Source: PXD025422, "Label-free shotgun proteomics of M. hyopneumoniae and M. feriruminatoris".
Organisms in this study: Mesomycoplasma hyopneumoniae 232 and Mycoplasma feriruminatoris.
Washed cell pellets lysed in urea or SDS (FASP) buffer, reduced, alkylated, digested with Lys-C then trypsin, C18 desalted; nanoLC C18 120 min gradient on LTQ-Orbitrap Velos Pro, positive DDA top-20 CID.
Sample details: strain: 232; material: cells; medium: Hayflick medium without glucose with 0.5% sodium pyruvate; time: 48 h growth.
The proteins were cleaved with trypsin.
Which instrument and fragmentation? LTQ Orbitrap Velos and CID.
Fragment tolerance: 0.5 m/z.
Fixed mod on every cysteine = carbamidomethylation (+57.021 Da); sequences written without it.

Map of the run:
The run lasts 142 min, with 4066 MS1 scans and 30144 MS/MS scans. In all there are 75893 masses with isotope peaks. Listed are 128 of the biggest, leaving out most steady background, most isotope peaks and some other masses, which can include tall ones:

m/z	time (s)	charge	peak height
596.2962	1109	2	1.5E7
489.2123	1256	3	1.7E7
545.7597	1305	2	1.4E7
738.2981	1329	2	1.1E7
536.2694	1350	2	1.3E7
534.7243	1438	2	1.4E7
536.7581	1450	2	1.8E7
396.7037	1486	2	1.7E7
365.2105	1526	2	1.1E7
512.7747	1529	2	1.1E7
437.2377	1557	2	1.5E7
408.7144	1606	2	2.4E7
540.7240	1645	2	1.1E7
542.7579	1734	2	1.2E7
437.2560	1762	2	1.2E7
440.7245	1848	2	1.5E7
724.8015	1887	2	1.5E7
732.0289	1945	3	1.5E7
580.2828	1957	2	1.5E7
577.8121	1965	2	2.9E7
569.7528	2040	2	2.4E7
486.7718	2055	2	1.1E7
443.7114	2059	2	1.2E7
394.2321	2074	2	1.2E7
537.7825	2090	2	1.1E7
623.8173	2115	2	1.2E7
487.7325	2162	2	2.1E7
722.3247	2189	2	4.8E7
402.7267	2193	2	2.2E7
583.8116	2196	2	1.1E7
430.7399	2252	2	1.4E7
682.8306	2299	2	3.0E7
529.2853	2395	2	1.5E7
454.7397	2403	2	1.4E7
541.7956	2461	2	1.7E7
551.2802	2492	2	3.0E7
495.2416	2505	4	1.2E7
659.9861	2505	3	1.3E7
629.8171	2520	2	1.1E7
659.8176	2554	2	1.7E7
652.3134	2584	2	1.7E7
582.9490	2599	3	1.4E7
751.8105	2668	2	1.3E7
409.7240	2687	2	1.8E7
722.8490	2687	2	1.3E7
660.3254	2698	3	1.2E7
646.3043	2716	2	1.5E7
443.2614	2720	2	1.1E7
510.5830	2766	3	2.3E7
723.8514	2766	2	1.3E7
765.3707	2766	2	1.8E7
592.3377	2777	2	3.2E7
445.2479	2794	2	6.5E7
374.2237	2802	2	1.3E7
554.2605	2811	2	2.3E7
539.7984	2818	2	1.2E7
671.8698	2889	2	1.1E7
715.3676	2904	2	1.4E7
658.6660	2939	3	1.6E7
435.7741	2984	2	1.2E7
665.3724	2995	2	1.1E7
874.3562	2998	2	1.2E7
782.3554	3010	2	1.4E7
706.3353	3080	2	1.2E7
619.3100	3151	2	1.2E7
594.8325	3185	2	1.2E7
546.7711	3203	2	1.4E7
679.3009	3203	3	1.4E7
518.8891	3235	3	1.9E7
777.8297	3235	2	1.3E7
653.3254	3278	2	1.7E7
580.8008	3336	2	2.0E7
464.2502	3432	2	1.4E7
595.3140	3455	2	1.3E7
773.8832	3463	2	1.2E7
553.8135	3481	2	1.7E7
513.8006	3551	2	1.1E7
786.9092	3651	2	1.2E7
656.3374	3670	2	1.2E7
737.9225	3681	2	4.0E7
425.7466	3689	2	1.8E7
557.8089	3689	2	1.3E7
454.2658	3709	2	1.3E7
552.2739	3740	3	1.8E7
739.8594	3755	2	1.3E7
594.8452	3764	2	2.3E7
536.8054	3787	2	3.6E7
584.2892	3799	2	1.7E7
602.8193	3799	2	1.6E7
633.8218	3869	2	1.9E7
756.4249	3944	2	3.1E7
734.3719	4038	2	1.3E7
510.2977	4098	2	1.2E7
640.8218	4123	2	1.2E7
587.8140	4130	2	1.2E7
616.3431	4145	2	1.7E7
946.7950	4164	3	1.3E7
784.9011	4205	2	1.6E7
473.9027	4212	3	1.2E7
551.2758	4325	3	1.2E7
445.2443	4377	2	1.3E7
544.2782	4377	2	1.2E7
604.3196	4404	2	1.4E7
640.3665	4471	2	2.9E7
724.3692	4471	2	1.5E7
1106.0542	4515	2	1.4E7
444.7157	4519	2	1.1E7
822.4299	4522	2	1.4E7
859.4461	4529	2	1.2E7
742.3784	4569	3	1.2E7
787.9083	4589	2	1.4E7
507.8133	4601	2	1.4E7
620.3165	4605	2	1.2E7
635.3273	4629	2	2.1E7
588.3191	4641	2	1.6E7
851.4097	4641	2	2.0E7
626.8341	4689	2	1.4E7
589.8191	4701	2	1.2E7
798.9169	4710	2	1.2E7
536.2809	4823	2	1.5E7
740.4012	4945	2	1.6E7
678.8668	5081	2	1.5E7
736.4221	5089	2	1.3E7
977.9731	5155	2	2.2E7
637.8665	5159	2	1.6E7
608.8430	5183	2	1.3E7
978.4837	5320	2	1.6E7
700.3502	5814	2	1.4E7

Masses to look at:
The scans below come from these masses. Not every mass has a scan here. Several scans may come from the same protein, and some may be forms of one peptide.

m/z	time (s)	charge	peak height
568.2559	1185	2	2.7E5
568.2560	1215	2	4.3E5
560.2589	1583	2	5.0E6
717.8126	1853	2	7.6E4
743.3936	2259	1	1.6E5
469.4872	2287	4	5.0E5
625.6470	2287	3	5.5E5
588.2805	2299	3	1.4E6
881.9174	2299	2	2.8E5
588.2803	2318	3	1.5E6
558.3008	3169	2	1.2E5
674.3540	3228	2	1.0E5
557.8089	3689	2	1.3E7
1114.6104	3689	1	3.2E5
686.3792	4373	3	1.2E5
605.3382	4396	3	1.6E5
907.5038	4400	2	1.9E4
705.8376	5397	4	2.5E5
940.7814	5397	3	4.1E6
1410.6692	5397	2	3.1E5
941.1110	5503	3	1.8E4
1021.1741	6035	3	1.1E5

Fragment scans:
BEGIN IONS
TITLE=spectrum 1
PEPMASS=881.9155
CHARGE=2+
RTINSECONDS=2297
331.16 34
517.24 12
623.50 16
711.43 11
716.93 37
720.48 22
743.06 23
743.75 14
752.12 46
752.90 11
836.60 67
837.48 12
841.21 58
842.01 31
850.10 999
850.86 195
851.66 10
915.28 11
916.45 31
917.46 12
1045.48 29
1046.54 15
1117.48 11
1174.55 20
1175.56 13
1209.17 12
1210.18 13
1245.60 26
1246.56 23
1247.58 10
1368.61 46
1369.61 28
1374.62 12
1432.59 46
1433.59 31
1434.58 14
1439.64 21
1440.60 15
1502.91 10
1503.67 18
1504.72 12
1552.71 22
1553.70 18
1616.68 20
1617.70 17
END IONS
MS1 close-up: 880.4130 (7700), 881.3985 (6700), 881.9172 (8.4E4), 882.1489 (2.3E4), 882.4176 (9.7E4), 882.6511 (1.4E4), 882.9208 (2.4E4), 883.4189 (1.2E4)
Ranking:
1) M[Oxidation]IQEAEENREADALK (confidence 0.90)
From: Chaperone protein DnaK (dnaK, Q49539, Mesomycoplasma hyopneumoniae)
Annotated peaks:
  331.16 y3
  517.24 y5
  716.93 b12++
  916.45 y8
  917.46 y8 iso1
  1045.48 y9
  1046.54 y9 iso1
  1117.48 b9
  1245.60 y11
  1246.56 b10
  1247.58 b10 iso1
  1432.59 b12
  1433.59 b12 iso1
  1616.68 b14
  1617.70 b14 iso1

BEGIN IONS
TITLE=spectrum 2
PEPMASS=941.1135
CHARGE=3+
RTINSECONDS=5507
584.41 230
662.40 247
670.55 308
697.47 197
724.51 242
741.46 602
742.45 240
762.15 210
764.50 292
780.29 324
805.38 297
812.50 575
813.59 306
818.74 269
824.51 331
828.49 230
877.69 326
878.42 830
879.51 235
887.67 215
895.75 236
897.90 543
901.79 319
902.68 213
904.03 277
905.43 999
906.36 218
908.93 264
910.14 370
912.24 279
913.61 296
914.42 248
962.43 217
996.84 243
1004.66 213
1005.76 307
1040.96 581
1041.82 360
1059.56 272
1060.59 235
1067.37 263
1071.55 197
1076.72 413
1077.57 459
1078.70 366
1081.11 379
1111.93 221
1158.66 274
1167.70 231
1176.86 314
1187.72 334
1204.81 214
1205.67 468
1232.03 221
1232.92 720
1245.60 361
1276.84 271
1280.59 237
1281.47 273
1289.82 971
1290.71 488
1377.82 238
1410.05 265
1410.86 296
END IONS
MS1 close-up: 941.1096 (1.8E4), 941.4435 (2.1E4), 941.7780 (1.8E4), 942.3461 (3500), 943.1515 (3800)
Ranking:
1) LDQIEAAAQSFAQATAQQAN[Deamidated]TSESDPK (confidence 0.85)
From: Chaperone protein DnaK (dnaK, Q49539, Mesomycoplasma hyopneumoniae)
Annotated peaks:
  662.40 y6
  670.55 b6
  741.46 b7
  742.45 b7 iso1
  764.50 b15-H2O++
  812.50 b8
  813.59 b8 iso1
  824.51 y16++
  878.42 y8
  879.51 y8 iso1
  897.90 y17++
  1005.76 y19++
  1040.96 y20++
  1059.56 y10-H2O
  1071.55 b21-H2O++
  1076.72 y21++
  1077.57 y10
  1078.70 y10 iso1
  1167.70 y23-H2O++
  1176.86 y23++
  1205.67 y11
  1232.03 b24++
  1245.60 b12
  1289.82 b25++
  1377.82 y13

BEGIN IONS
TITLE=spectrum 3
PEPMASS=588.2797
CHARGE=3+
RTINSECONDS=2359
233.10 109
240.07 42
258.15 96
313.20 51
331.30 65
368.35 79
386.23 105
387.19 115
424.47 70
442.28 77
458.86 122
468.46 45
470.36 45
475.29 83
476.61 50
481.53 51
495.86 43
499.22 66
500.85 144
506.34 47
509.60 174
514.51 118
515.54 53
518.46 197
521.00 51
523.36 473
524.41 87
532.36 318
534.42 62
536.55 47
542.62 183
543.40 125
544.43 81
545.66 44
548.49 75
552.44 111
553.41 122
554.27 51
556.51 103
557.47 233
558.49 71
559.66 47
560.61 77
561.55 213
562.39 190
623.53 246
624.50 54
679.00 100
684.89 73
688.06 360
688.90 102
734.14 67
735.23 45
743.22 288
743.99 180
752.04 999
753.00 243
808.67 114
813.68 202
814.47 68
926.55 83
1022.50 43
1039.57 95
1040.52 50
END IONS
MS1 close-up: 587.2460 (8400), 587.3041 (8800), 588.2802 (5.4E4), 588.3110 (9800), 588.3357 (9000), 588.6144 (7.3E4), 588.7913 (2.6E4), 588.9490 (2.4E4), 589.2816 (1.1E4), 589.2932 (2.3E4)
Ranking:
1) M[Oxidation]IQEAEENREADALK (confidence 0.99)
From: Chaperone protein DnaK (dnaK, Q49539, Mesomycoplasma hyopneumoniae)
Annotated peaks:
  233.10 a2
  313.20 y3-H2O
  331.30 y3
  458.86 y8++
  499.22 y5-H2O
  523.36 y9++
  623.53 y11++
  679.00 y12-H2O++
  688.06 y12++
  752.04 y13++
  808.67 y14++ or b14++

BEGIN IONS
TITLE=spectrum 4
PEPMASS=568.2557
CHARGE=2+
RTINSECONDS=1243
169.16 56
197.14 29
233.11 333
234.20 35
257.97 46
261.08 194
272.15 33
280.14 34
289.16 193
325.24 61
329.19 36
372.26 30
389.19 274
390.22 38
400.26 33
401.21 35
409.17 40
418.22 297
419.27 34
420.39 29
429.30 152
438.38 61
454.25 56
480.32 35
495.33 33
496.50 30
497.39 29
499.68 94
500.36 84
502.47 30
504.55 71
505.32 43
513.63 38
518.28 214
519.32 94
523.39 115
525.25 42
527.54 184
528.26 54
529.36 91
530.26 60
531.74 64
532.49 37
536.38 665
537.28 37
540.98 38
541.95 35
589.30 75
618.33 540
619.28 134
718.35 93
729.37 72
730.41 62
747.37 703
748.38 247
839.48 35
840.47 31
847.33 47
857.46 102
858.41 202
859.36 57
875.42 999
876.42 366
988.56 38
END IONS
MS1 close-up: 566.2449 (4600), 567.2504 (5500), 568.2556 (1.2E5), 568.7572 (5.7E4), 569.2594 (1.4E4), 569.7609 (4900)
Relative to scan 1, the neutral mass is about 627.32 Da lighter. Moved by the same mass: scan 1's y8 to 289.16 (y2 here), y9 to 418.22 (y3 here), y11 to 618.33 (y5 here).
Ranking:
1) M[Oxidation]IQEAEENR (confidence 0.99)
From: Chaperone protein DnaK (dnaK, Q49539, Mesomycoplasma hyopneumoniae)
Annotated peaks:
  233.11 a2
  261.08 b2
  272.15 y2-NH3
  289.16 y2
  372.26 b3-NH3
  389.19 b3
  390.22 b3 iso1
  400.26 y3-H2O
  401.21 y3-NH3
  418.22 y3
  419.27 y3 iso1
  429.30 y7-H2O++
  438.38 y7++
  500.36 b4-H2O
  518.28 b4
  519.32 b4 iso1
  529.36 y4-H2O
  589.30 b5
  618.33 y5
  619.28 y5 iso1
  718.35 b6
  729.37 y6-H2O
  747.37 y6
  748.38 y6 iso1
  847.33 b7
  857.46 y7-H2O
  858.41 y7-NH3
  859.36 y7-NH3 iso1
  875.42 y7
  876.42 y7 iso1
  988.56 y8

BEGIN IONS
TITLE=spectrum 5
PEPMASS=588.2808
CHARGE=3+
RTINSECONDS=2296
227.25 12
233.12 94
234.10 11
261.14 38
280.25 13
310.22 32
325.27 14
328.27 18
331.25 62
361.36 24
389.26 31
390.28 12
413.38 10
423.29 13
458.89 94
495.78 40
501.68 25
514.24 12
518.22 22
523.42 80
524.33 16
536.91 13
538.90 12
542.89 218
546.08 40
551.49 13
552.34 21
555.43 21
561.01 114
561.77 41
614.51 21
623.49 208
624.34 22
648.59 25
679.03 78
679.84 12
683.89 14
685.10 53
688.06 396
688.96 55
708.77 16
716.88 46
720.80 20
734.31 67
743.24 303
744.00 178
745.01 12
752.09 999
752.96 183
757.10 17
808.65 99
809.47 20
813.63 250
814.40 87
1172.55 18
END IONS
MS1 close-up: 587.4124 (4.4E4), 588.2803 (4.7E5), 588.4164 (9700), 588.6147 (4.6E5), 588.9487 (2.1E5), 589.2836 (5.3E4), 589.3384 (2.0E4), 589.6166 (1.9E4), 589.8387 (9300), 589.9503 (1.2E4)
Same precursor as scan 3. Shared peaks include scan 3's y3, y8++, y9++, y11++, y12++ and y13++.
Ranking:
1) M[Oxidation]IQEAEENREADALK (confidence 0.99)
From: Chaperone protein DnaK (dnaK, Q49539, Mesomycoplasma hyopneumoniae)
Annotated peaks:
  233.12 a2
  261.14 b2
  331.25 y3
  361.36 a3
  389.26 b3
  458.89 y8++
  501.68 y13+++
  518.22 b4
  523.42 y9++
  623.49 y11++
  679.03 y12-H2O++
  688.06 y12++
  716.88 b12++
  743.24 b13-H2O++ or y13-H2O++
  752.09 y13++
  808.65 y14++

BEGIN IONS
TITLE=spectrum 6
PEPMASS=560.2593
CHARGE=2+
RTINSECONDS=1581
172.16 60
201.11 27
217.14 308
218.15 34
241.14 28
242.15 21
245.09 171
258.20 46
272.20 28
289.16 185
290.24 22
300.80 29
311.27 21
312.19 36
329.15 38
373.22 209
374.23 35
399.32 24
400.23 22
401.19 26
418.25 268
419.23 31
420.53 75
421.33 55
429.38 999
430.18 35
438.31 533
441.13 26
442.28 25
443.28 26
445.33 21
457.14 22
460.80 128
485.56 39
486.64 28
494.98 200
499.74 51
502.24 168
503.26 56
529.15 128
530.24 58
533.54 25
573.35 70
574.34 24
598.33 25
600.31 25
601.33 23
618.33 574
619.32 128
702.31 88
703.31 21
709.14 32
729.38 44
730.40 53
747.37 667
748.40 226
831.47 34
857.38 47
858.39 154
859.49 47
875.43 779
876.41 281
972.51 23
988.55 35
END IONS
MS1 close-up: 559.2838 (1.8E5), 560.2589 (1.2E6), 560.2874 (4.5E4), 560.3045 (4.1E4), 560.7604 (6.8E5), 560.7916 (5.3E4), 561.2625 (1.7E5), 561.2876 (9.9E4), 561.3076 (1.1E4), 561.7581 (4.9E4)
Compared with scan 4, the neutral mass is about 15.99 Da lighter. Recurring here: scan 4's y2, y3, y5, y6, y7, y7++ and y8. Moved by the same mass: that scan's b2 to 245.09, b3 to 373.22, b4 to 502.24, b5 to 573.35, b6 to 702.31.
Ranking:
1) MIQEAEENR (confidence 0.99)
From: Chaperone protein DnaK (dnaK, Q49539, Mesomycoplasma hyopneumoniae)
Annotated peaks:
  217.14 a2
  245.09 b2
  272.20 y2-NH3
  289.16 y2
  373.22 b3
  401.19 y3-NH3
  418.25 y3
  419.23 y3 iso1
  429.38 y7-H2O++
  438.31 y7++
  494.98 y8++
  502.24 b4
  503.26 b4 iso1
  573.35 b5
  574.34 b5 iso1
  600.31 y5-H2O
  618.33 y5
  619.32 y5 iso1
  702.31 b6
  703.31 b6 iso1
  729.38 y6-H2O
  730.40 y6-NH3
  747.37 y6
  748.40 y6 iso1
  831.47 b7
  857.38 y7-H2O
  858.39 y7-NH3
  859.49 y7-NH3 iso1
  875.43 y7
  876.41 y7 iso1
  988.55 y8

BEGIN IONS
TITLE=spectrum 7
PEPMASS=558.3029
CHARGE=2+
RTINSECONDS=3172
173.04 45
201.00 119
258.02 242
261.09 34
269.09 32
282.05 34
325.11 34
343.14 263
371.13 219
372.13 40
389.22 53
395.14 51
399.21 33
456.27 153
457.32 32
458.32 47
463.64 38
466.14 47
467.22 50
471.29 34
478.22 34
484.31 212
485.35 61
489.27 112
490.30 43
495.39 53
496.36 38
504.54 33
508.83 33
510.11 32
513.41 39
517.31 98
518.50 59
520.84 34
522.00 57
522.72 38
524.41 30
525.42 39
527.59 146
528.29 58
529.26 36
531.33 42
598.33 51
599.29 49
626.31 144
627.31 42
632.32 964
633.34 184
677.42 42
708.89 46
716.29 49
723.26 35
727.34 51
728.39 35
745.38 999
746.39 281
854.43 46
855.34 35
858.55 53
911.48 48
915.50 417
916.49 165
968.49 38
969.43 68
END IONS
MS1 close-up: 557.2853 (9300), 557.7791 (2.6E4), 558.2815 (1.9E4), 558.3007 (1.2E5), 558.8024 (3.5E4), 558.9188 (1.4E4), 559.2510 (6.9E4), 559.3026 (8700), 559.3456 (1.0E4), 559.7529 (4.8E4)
Ranking:
1) AEGLIN[Deamidated]QLEK (confidence 0.80)
2) AEGLINQ[Deamidated]LEK (confidence 0.20)
The fragments leave the site open.
From: Chaperone protein DnaK (dnaK, Q49539, Mesomycoplasma hyopneumoniae)
Annotated peaks (top candidate):
  173.04 a2
  201.00 b2
  258.02 b3
  343.14 a4
  371.13 b4
  389.22 y3
  456.27 a5
  484.31 b5
  485.35 b5 iso1
  517.31 y4
  522.72 y9++
  599.29 b6
  632.32 y5
  633.34 y5 iso1
  745.38 y6
  746.39 y6 iso1
  858.55 y7
  915.50 y8
  916.49 y8 iso1
  969.43 b9

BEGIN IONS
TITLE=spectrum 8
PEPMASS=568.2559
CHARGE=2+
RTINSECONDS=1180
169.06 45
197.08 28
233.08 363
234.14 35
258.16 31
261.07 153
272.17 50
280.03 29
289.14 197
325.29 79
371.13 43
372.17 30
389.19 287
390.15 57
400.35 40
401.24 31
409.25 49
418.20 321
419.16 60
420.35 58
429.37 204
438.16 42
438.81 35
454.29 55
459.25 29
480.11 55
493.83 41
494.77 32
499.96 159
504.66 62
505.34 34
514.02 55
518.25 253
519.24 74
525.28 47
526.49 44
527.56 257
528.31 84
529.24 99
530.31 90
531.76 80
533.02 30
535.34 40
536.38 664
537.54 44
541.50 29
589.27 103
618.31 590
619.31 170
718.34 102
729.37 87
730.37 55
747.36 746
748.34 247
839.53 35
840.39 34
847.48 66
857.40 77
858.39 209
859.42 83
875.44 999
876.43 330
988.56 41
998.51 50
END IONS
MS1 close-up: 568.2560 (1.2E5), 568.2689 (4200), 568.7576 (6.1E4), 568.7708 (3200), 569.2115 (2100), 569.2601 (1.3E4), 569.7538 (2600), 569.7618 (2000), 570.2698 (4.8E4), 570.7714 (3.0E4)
The same precursor as scan 4. The peaks in common include that scan's b7, y2, y3, y5, y6, y7, y7++ and y8.
Ranking:
1) M[Oxidation]IQEAEENR (confidence 0.99)
From: Chaperone protein DnaK (dnaK, Q49539, Mesomycoplasma hyopneumoniae)
Annotated peaks:
  233.08 a2
  261.07 b2
  272.17 y2-NH3
  289.14 y2
  371.13 b3-H2O
  389.19 b3
  390.15 b3 iso1
  418.20 y3
  419.16 y3 iso1
  429.37 y7-H2O++
  438.16 y7++
  518.25 b4
  519.24 b4 iso1
  529.24 y4-H2O
  589.27 b5
  618.31 y5
  619.31 y5 iso1
  718.34 b6
  729.37 y6-H2O
  747.36 y6
  748.34 y6 iso1
  847.48 b7
  857.40 y7-H2O
  858.39 y7-NH3
  859.42 y7-NH3 iso1
  875.44 y7
  876.43 y7 iso1
  988.56 y8

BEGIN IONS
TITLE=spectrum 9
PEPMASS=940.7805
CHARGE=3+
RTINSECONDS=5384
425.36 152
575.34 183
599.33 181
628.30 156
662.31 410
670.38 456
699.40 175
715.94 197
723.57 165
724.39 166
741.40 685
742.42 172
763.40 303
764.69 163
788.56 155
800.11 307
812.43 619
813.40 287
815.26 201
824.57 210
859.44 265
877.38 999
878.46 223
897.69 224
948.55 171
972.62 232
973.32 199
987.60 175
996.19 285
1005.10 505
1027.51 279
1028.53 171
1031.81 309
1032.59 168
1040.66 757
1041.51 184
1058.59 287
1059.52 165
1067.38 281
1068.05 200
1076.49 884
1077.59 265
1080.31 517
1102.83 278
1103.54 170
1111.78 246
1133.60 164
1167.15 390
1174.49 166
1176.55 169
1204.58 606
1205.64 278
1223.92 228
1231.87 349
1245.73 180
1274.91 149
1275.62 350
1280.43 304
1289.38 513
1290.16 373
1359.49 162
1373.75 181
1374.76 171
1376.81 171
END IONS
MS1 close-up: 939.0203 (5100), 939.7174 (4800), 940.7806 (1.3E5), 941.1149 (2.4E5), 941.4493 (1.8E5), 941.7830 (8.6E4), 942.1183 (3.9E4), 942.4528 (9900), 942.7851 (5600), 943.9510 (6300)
Against scan 2, this peptide measures about 1.00 Da lighter. The peaks in common include scan 2's b7, b8, b12, b24++, b25++, y6, y17++ and y20++.
Ranking:
1) LDQIEAAAQSFAQATAQQANTSESDPK (confidence 0.99)
From: Chaperone protein DnaK (dnaK, Q49539, Mesomycoplasma hyopneumoniae)
Annotated peaks:
  575.34 y5
  599.33 b5
  662.31 y6
  670.38 b6
  724.39 y14++ or b7-NH3
  741.40 b7
  742.42 b7 iso1
  763.40 y7
  788.56 y15++
  800.11 b16-H2O++
  812.43 b8
  813.40 b8 iso1
  859.44 y8-H2O
  877.38 y8
  878.46 y8 iso1
  897.69 y17++
  948.55 y9
  972.62 b19++
  1005.10 y19++
  1027.51 b10
  1028.53 b10 iso1
  1040.66 y20++
  1076.49 y10
  1077.59 y10 iso1
  1080.31 b21++
  1111.78 y22++
  1174.49 b11
  1204.58 y11
  1205.64 y11 iso1
  1231.87 b24++
  1245.73 b12
  1275.62 y12
  1289.38 b25++
  1373.75 b13
  1374.76 b13 iso1

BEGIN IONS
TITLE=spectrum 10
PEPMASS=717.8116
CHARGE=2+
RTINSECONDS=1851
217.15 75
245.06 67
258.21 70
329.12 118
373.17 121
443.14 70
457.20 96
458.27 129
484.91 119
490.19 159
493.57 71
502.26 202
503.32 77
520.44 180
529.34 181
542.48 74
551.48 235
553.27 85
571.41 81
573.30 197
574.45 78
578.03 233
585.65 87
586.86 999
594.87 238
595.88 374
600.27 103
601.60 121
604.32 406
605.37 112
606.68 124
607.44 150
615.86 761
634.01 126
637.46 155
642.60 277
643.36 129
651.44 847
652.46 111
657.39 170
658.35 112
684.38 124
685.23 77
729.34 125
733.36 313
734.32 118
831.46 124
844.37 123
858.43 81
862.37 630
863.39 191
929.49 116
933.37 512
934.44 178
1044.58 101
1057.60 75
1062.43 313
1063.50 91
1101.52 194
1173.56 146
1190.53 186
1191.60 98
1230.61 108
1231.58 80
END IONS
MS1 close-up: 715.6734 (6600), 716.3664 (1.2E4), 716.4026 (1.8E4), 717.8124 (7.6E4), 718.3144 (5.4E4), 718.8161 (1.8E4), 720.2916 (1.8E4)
Relative to scan 6, the neutral mass is about 315.10 Da heavier. The peaks in common include that scan's b2, b3, b4, b5 and b7. Shifted by that mass: that scan's y2 to 604.32 (y5 here), y3 to 733.36 (y6 here), y5 to 933.37 (y8 here), y6 to 1062.43 (y9 here), y7 to 1190.53 (y10 here).
Ranking:
1) MIQEAEENREAD (confidence 0.99)
From: Chaperone protein DnaK (dnaK, Q49539, Mesomycoplasma hyopneumoniae)
Annotated peaks:
  217.15 a2
  245.06 b2
  373.17 b3
  490.19 y4
  502.26 b4
  503.32 b4 iso1
  573.30 b5
  574.45 b5 iso1
  586.86 y10-H2O++
  595.88 y10++
  604.32 y5
  605.37 y5 iso1
  615.86 b10++
  651.44 b11++
  684.38 b6-H2O
  733.36 y6
  734.32 y6 iso1
  831.46 b7
  844.37 y7-H2O
  862.37 y7
  863.39 y7 iso1
  933.37 y8
  934.44 y8 iso1
  1062.43 y9
  1063.50 y9 iso1
  1101.52 b9
  1190.53 y10
  1191.60 y10 iso1
  1230.61 b10
  1231.58 b10 iso1

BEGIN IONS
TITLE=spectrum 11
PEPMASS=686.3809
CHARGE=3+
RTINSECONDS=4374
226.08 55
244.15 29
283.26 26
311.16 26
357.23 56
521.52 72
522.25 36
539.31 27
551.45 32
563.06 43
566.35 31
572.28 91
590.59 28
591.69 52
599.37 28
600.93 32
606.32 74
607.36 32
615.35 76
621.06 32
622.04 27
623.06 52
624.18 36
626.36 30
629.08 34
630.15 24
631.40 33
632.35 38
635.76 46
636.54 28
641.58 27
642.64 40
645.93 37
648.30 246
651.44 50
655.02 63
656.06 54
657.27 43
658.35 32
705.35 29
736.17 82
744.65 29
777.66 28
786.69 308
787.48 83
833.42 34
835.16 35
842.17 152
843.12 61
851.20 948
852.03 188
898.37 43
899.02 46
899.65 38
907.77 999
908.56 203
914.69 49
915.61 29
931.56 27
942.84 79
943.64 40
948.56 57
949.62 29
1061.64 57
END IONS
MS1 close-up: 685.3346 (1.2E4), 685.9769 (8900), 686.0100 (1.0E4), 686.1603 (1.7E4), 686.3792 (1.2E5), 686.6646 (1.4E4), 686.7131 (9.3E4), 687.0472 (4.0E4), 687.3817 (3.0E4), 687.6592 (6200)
Ranking:
1) DKIETTVRAEGLINQLEK (confidence 0.99)
From: Chaperone protein DnaK (dnaK, Q49539, Mesomycoplasma hyopneumoniae)
Annotated peaks:
  244.15 b2
  357.23 b3
  572.28 b10++
  600.93 b11++
  631.40 y5
  648.30 y17+++ or b12-H2O++
  736.17 y13++
  786.69 y14++
  835.16 b15++
  842.17 y15-H2O++
  851.20 y15++
  907.77 y16++
  914.69 y8
  915.61 y8 iso1

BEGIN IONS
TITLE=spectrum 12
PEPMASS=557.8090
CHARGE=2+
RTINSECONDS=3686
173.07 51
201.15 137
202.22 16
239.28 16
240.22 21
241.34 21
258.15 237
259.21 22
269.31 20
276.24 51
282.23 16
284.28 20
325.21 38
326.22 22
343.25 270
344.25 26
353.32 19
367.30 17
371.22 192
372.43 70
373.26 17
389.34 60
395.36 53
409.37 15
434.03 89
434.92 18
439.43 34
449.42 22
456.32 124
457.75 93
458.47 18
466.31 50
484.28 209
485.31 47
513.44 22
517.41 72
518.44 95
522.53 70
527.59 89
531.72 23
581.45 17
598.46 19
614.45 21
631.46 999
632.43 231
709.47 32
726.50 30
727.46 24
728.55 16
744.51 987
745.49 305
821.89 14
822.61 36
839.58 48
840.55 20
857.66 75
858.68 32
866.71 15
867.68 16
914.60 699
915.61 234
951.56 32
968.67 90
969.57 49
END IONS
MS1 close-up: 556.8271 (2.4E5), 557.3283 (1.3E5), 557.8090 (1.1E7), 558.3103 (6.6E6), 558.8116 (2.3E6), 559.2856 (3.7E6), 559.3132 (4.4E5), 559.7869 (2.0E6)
Ranking:
1) AEGLINQLEK (confidence 0.99)
From: Chaperone protein DnaK (dnaK, Q49539, Mesomycoplasma hyopneumoniae)
Annotated peaks:
  201.15 b2
  240.22 b3-H2O
  258.15 b3
  276.24 y2
  343.25 a4
  371.22 b4
  389.34 y3
  456.32 a5
  457.75 y8++
  466.31 b5-H2O
  484.28 b5
  485.31 b5 iso1
  517.41 y4
  522.53 y9++
  614.45 y5-NH3
  631.46 y5
  632.43 y5 iso1
  709.47 b7-NH3
  744.51 y6
  745.49 y6 iso1
  822.61 b8-NH3
  857.66 y7
  858.68 y7 iso1
  914.60 y8
  915.61 y8 iso1
  951.56 b9-NH3
  968.67 b9
  969.57 b9 iso1

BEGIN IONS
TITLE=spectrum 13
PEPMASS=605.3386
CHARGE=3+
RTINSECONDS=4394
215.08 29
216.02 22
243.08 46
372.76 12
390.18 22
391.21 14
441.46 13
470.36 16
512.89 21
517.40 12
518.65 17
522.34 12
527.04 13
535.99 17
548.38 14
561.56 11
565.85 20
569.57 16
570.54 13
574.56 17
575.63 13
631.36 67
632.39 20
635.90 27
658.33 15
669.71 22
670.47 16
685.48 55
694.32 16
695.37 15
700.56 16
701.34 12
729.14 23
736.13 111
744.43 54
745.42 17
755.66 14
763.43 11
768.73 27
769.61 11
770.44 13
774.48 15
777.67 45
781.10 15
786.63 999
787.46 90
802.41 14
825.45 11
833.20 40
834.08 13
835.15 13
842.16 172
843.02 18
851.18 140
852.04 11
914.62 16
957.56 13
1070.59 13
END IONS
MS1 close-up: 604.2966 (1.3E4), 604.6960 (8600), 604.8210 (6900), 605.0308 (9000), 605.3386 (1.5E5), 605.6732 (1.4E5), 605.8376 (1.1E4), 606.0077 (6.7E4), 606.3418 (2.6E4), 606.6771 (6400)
Compared with scan 11, this peptide measures about 243.13 Da lighter. Shared peaks include scan 11's y5, y13++, y14++ and y15++.
Ranking:
1) IETTVRAEGLINQLEK (confidence 0.99)
From: Chaperone protein DnaK (dnaK, Q49539, Mesomycoplasma hyopneumoniae)
Annotated peaks:
  215.08 a2
  243.08 b2
  631.36 y5
  632.39 y5 iso1
  635.90 y11++
  685.48 y12++
  736.13 y13++
  744.43 y6
  745.42 y6 iso1
  777.67 y14-H2O++
  786.63 y14++
  842.16 y15-H2O++
  851.18 y15++

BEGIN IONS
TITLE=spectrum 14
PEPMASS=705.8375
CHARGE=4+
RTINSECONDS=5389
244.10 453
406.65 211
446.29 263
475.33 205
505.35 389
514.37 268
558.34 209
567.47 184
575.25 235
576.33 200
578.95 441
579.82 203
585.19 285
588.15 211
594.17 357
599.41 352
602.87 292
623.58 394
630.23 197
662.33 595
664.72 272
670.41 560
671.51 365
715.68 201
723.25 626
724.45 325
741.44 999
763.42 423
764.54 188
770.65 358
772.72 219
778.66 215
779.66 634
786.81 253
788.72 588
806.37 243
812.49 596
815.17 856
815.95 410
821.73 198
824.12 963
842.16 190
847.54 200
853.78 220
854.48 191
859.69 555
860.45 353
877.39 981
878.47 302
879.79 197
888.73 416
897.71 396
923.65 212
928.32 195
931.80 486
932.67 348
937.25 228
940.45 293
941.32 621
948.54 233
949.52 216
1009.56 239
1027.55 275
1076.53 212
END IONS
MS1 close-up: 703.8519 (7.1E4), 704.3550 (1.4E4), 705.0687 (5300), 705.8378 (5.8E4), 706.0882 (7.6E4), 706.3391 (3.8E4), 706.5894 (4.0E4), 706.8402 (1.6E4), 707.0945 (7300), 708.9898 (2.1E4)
Same neutral mass as scan 9, in a different charge state and at about the same time. The peaks in common include that scan's y5, y6, y7, y8, y9, y10, y15++ and y17++.
Ranking:
1) LDQIEAAAQSFAQATAQQANTSESDPK (confidence 0.99)
From: Chaperone protein DnaK (dnaK, Q49539, Mesomycoplasma hyopneumoniae)
Annotated peaks:
  244.10 y2
  446.29 y4
  558.34 y5-NH3
  575.25 y5
  599.41 b5
  602.87 y11++
  662.33 y6
  670.41 b6
  723.25 b14++
  741.44 b7
  763.42 y7
  764.54 y7 iso1
  788.72 y15++
  812.49 b8
  824.12 y16++
  877.39 y8
  878.47 y8 iso1
  897.71 y17++
  937.25 b18++
  940.45 b9
  941.32 y18++
  948.54 y9
  1009.56 b10-H2O
  1027.55 b10
  1076.53 y10

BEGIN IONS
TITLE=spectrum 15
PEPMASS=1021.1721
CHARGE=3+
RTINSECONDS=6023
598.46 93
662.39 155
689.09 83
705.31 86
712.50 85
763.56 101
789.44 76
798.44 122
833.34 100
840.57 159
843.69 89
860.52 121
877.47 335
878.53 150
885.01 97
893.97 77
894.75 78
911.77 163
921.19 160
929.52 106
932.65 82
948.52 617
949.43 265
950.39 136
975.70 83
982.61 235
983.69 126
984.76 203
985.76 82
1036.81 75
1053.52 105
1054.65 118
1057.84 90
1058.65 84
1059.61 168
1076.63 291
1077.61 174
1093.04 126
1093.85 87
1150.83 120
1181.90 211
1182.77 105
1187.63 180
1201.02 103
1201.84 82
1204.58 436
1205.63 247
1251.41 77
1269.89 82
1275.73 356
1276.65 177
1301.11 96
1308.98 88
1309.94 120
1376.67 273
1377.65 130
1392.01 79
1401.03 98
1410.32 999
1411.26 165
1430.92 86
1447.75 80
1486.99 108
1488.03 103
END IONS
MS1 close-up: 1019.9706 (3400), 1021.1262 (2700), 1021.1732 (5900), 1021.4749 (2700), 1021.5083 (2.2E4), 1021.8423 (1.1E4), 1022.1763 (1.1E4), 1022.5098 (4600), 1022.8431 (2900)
Relative to scan 14, the neutral mass is about 241.17 Da heavier. Recurring here: scan 14's y6, y7, y8 and y9. Shifted by that mass, divided by the ion's charge: that scan's b5 to 840.57 (b7 here), b7 to 982.61 (b9 here), b14++ to 843.69 (b16++ here), b18++ to 1057.84 (b20++ here).
Ranking:
1) LKLDQIEAAAQSFAQATAQQANTSESDPK (confidence 0.99)
From: Chaperone protein DnaK (dnaK, Q49539, Mesomycoplasma hyopneumoniae)
Annotated peaks:
  598.46 b5
  662.39 y6
  689.09 y13++
  763.56 y7
  840.57 b7
  843.69 b16++
  877.47 y8
  878.53 y8 iso1
  885.01 b17-H2O++
  893.97 b17++
  929.52 b18++
  948.52 y9
  949.43 y9 iso1
  982.61 b9
  983.69 b9 iso1
  984.76 b19-H2O++
  1057.84 b20++
  1187.63 y11-NH3
  1201.02 b23++
  1204.58 y11
  1205.63 y11 iso1
  1275.73 y12
  1276.65 y12 iso1
  1308.98 b25++
  1376.67 y13
  1377.65 y13 iso1
  1447.75 y14
  1486.99 b14
  1488.03 b14 iso1

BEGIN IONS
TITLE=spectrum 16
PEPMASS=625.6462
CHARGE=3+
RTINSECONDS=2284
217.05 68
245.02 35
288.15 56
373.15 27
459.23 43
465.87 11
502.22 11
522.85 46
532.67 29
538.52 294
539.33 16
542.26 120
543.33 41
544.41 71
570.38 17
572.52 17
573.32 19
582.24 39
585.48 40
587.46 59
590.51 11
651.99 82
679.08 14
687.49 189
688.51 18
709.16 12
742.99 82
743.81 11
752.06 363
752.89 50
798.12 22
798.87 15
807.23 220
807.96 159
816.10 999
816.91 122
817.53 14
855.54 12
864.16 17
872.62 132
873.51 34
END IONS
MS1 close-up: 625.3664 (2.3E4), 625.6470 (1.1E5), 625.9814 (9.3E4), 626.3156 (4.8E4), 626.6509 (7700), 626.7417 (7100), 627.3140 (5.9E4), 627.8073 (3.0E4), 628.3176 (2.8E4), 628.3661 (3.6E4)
Compared with scan 10, this peptide measures about 440.31 Da heavier. Recurring here: scan 10's b2 and b3. Shifted by that mass, divided by the ion's charge: that scan's y10++ to 816.10 (y14++ here).
Ranking:
1) MIQEAEENREADALKK (confidence 0.99)
From: Chaperone protein DnaK (dnaK, Q49539, Mesomycoplasma hyopneumoniae)
Annotated peaks:
  217.05 a2
  245.02 b2
  373.15 b3
  459.23 y4
  522.85 y9++
  542.26 b9-H2O++
  544.41 y14+++
  587.46 y10++
  651.99 y11++
  687.49 y12++
  742.99 y13-H2O++
  752.06 y13++
  807.23 y14-H2O++ or y14-NH3++
  816.10 y14++
  872.62 y15++

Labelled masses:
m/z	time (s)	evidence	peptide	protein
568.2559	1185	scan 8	M[Oxidation]IQEAEENR	dnaK
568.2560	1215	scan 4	M[Oxidation]IQEAEENR	dnaK
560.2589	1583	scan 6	MIQEAEENR	dnaK
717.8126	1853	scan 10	MIQEAEENREAD	dnaK
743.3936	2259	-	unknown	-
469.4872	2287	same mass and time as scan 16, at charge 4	MIQEAEENREADALKK	dnaK
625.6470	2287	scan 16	MIQEAEENREADALKK	dnaK
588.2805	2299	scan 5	M[Oxidation]IQEAEENREADALK	dnaK
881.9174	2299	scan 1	M[Oxidation]IQEAEENREADALK	dnaK
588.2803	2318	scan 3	M[Oxidation]IQEAEENREADALK	dnaK
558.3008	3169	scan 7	AEGLIN[Deamidated]QLEK (site uncertain)	dnaK
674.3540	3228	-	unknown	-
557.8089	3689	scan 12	AEGLINQLEK	dnaK
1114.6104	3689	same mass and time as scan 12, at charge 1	AEGLINQLEK	dnaK
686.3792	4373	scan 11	DKIETTVRAEGLINQLEK	dnaK
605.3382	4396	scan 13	IETTVRAEGLINQLEK	dnaK
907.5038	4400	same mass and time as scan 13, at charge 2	IETTVRAEGLINQLEK	dnaK
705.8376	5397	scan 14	LDQIEAAAQSFAQATAQQANTSESDPK	dnaK
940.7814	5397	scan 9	LDQIEAAAQSFAQATAQQANTSESDPK	dnaK
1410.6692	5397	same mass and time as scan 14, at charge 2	LDQIEAAAQSFAQATAQQANTSESDPK	dnaK
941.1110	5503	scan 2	LDQIEAAAQSFAQATAQQAN[Deamidated]TSESDPK	dnaK
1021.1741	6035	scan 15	LKLDQIEAAAQSFAQATAQQANTSESDPK	dnaK

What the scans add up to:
- Scans 1, 2, 3, 4, 5, 6, 7, 8, 9, 10, 11, 12, 13, 14, 15 and 16: 9 peptides of Chaperone protein DnaK (dnaK, Q49539, Mesomycoplasma hyopneumoniae). These scans cover residues 487-520 and 558-586 of its 600 residues.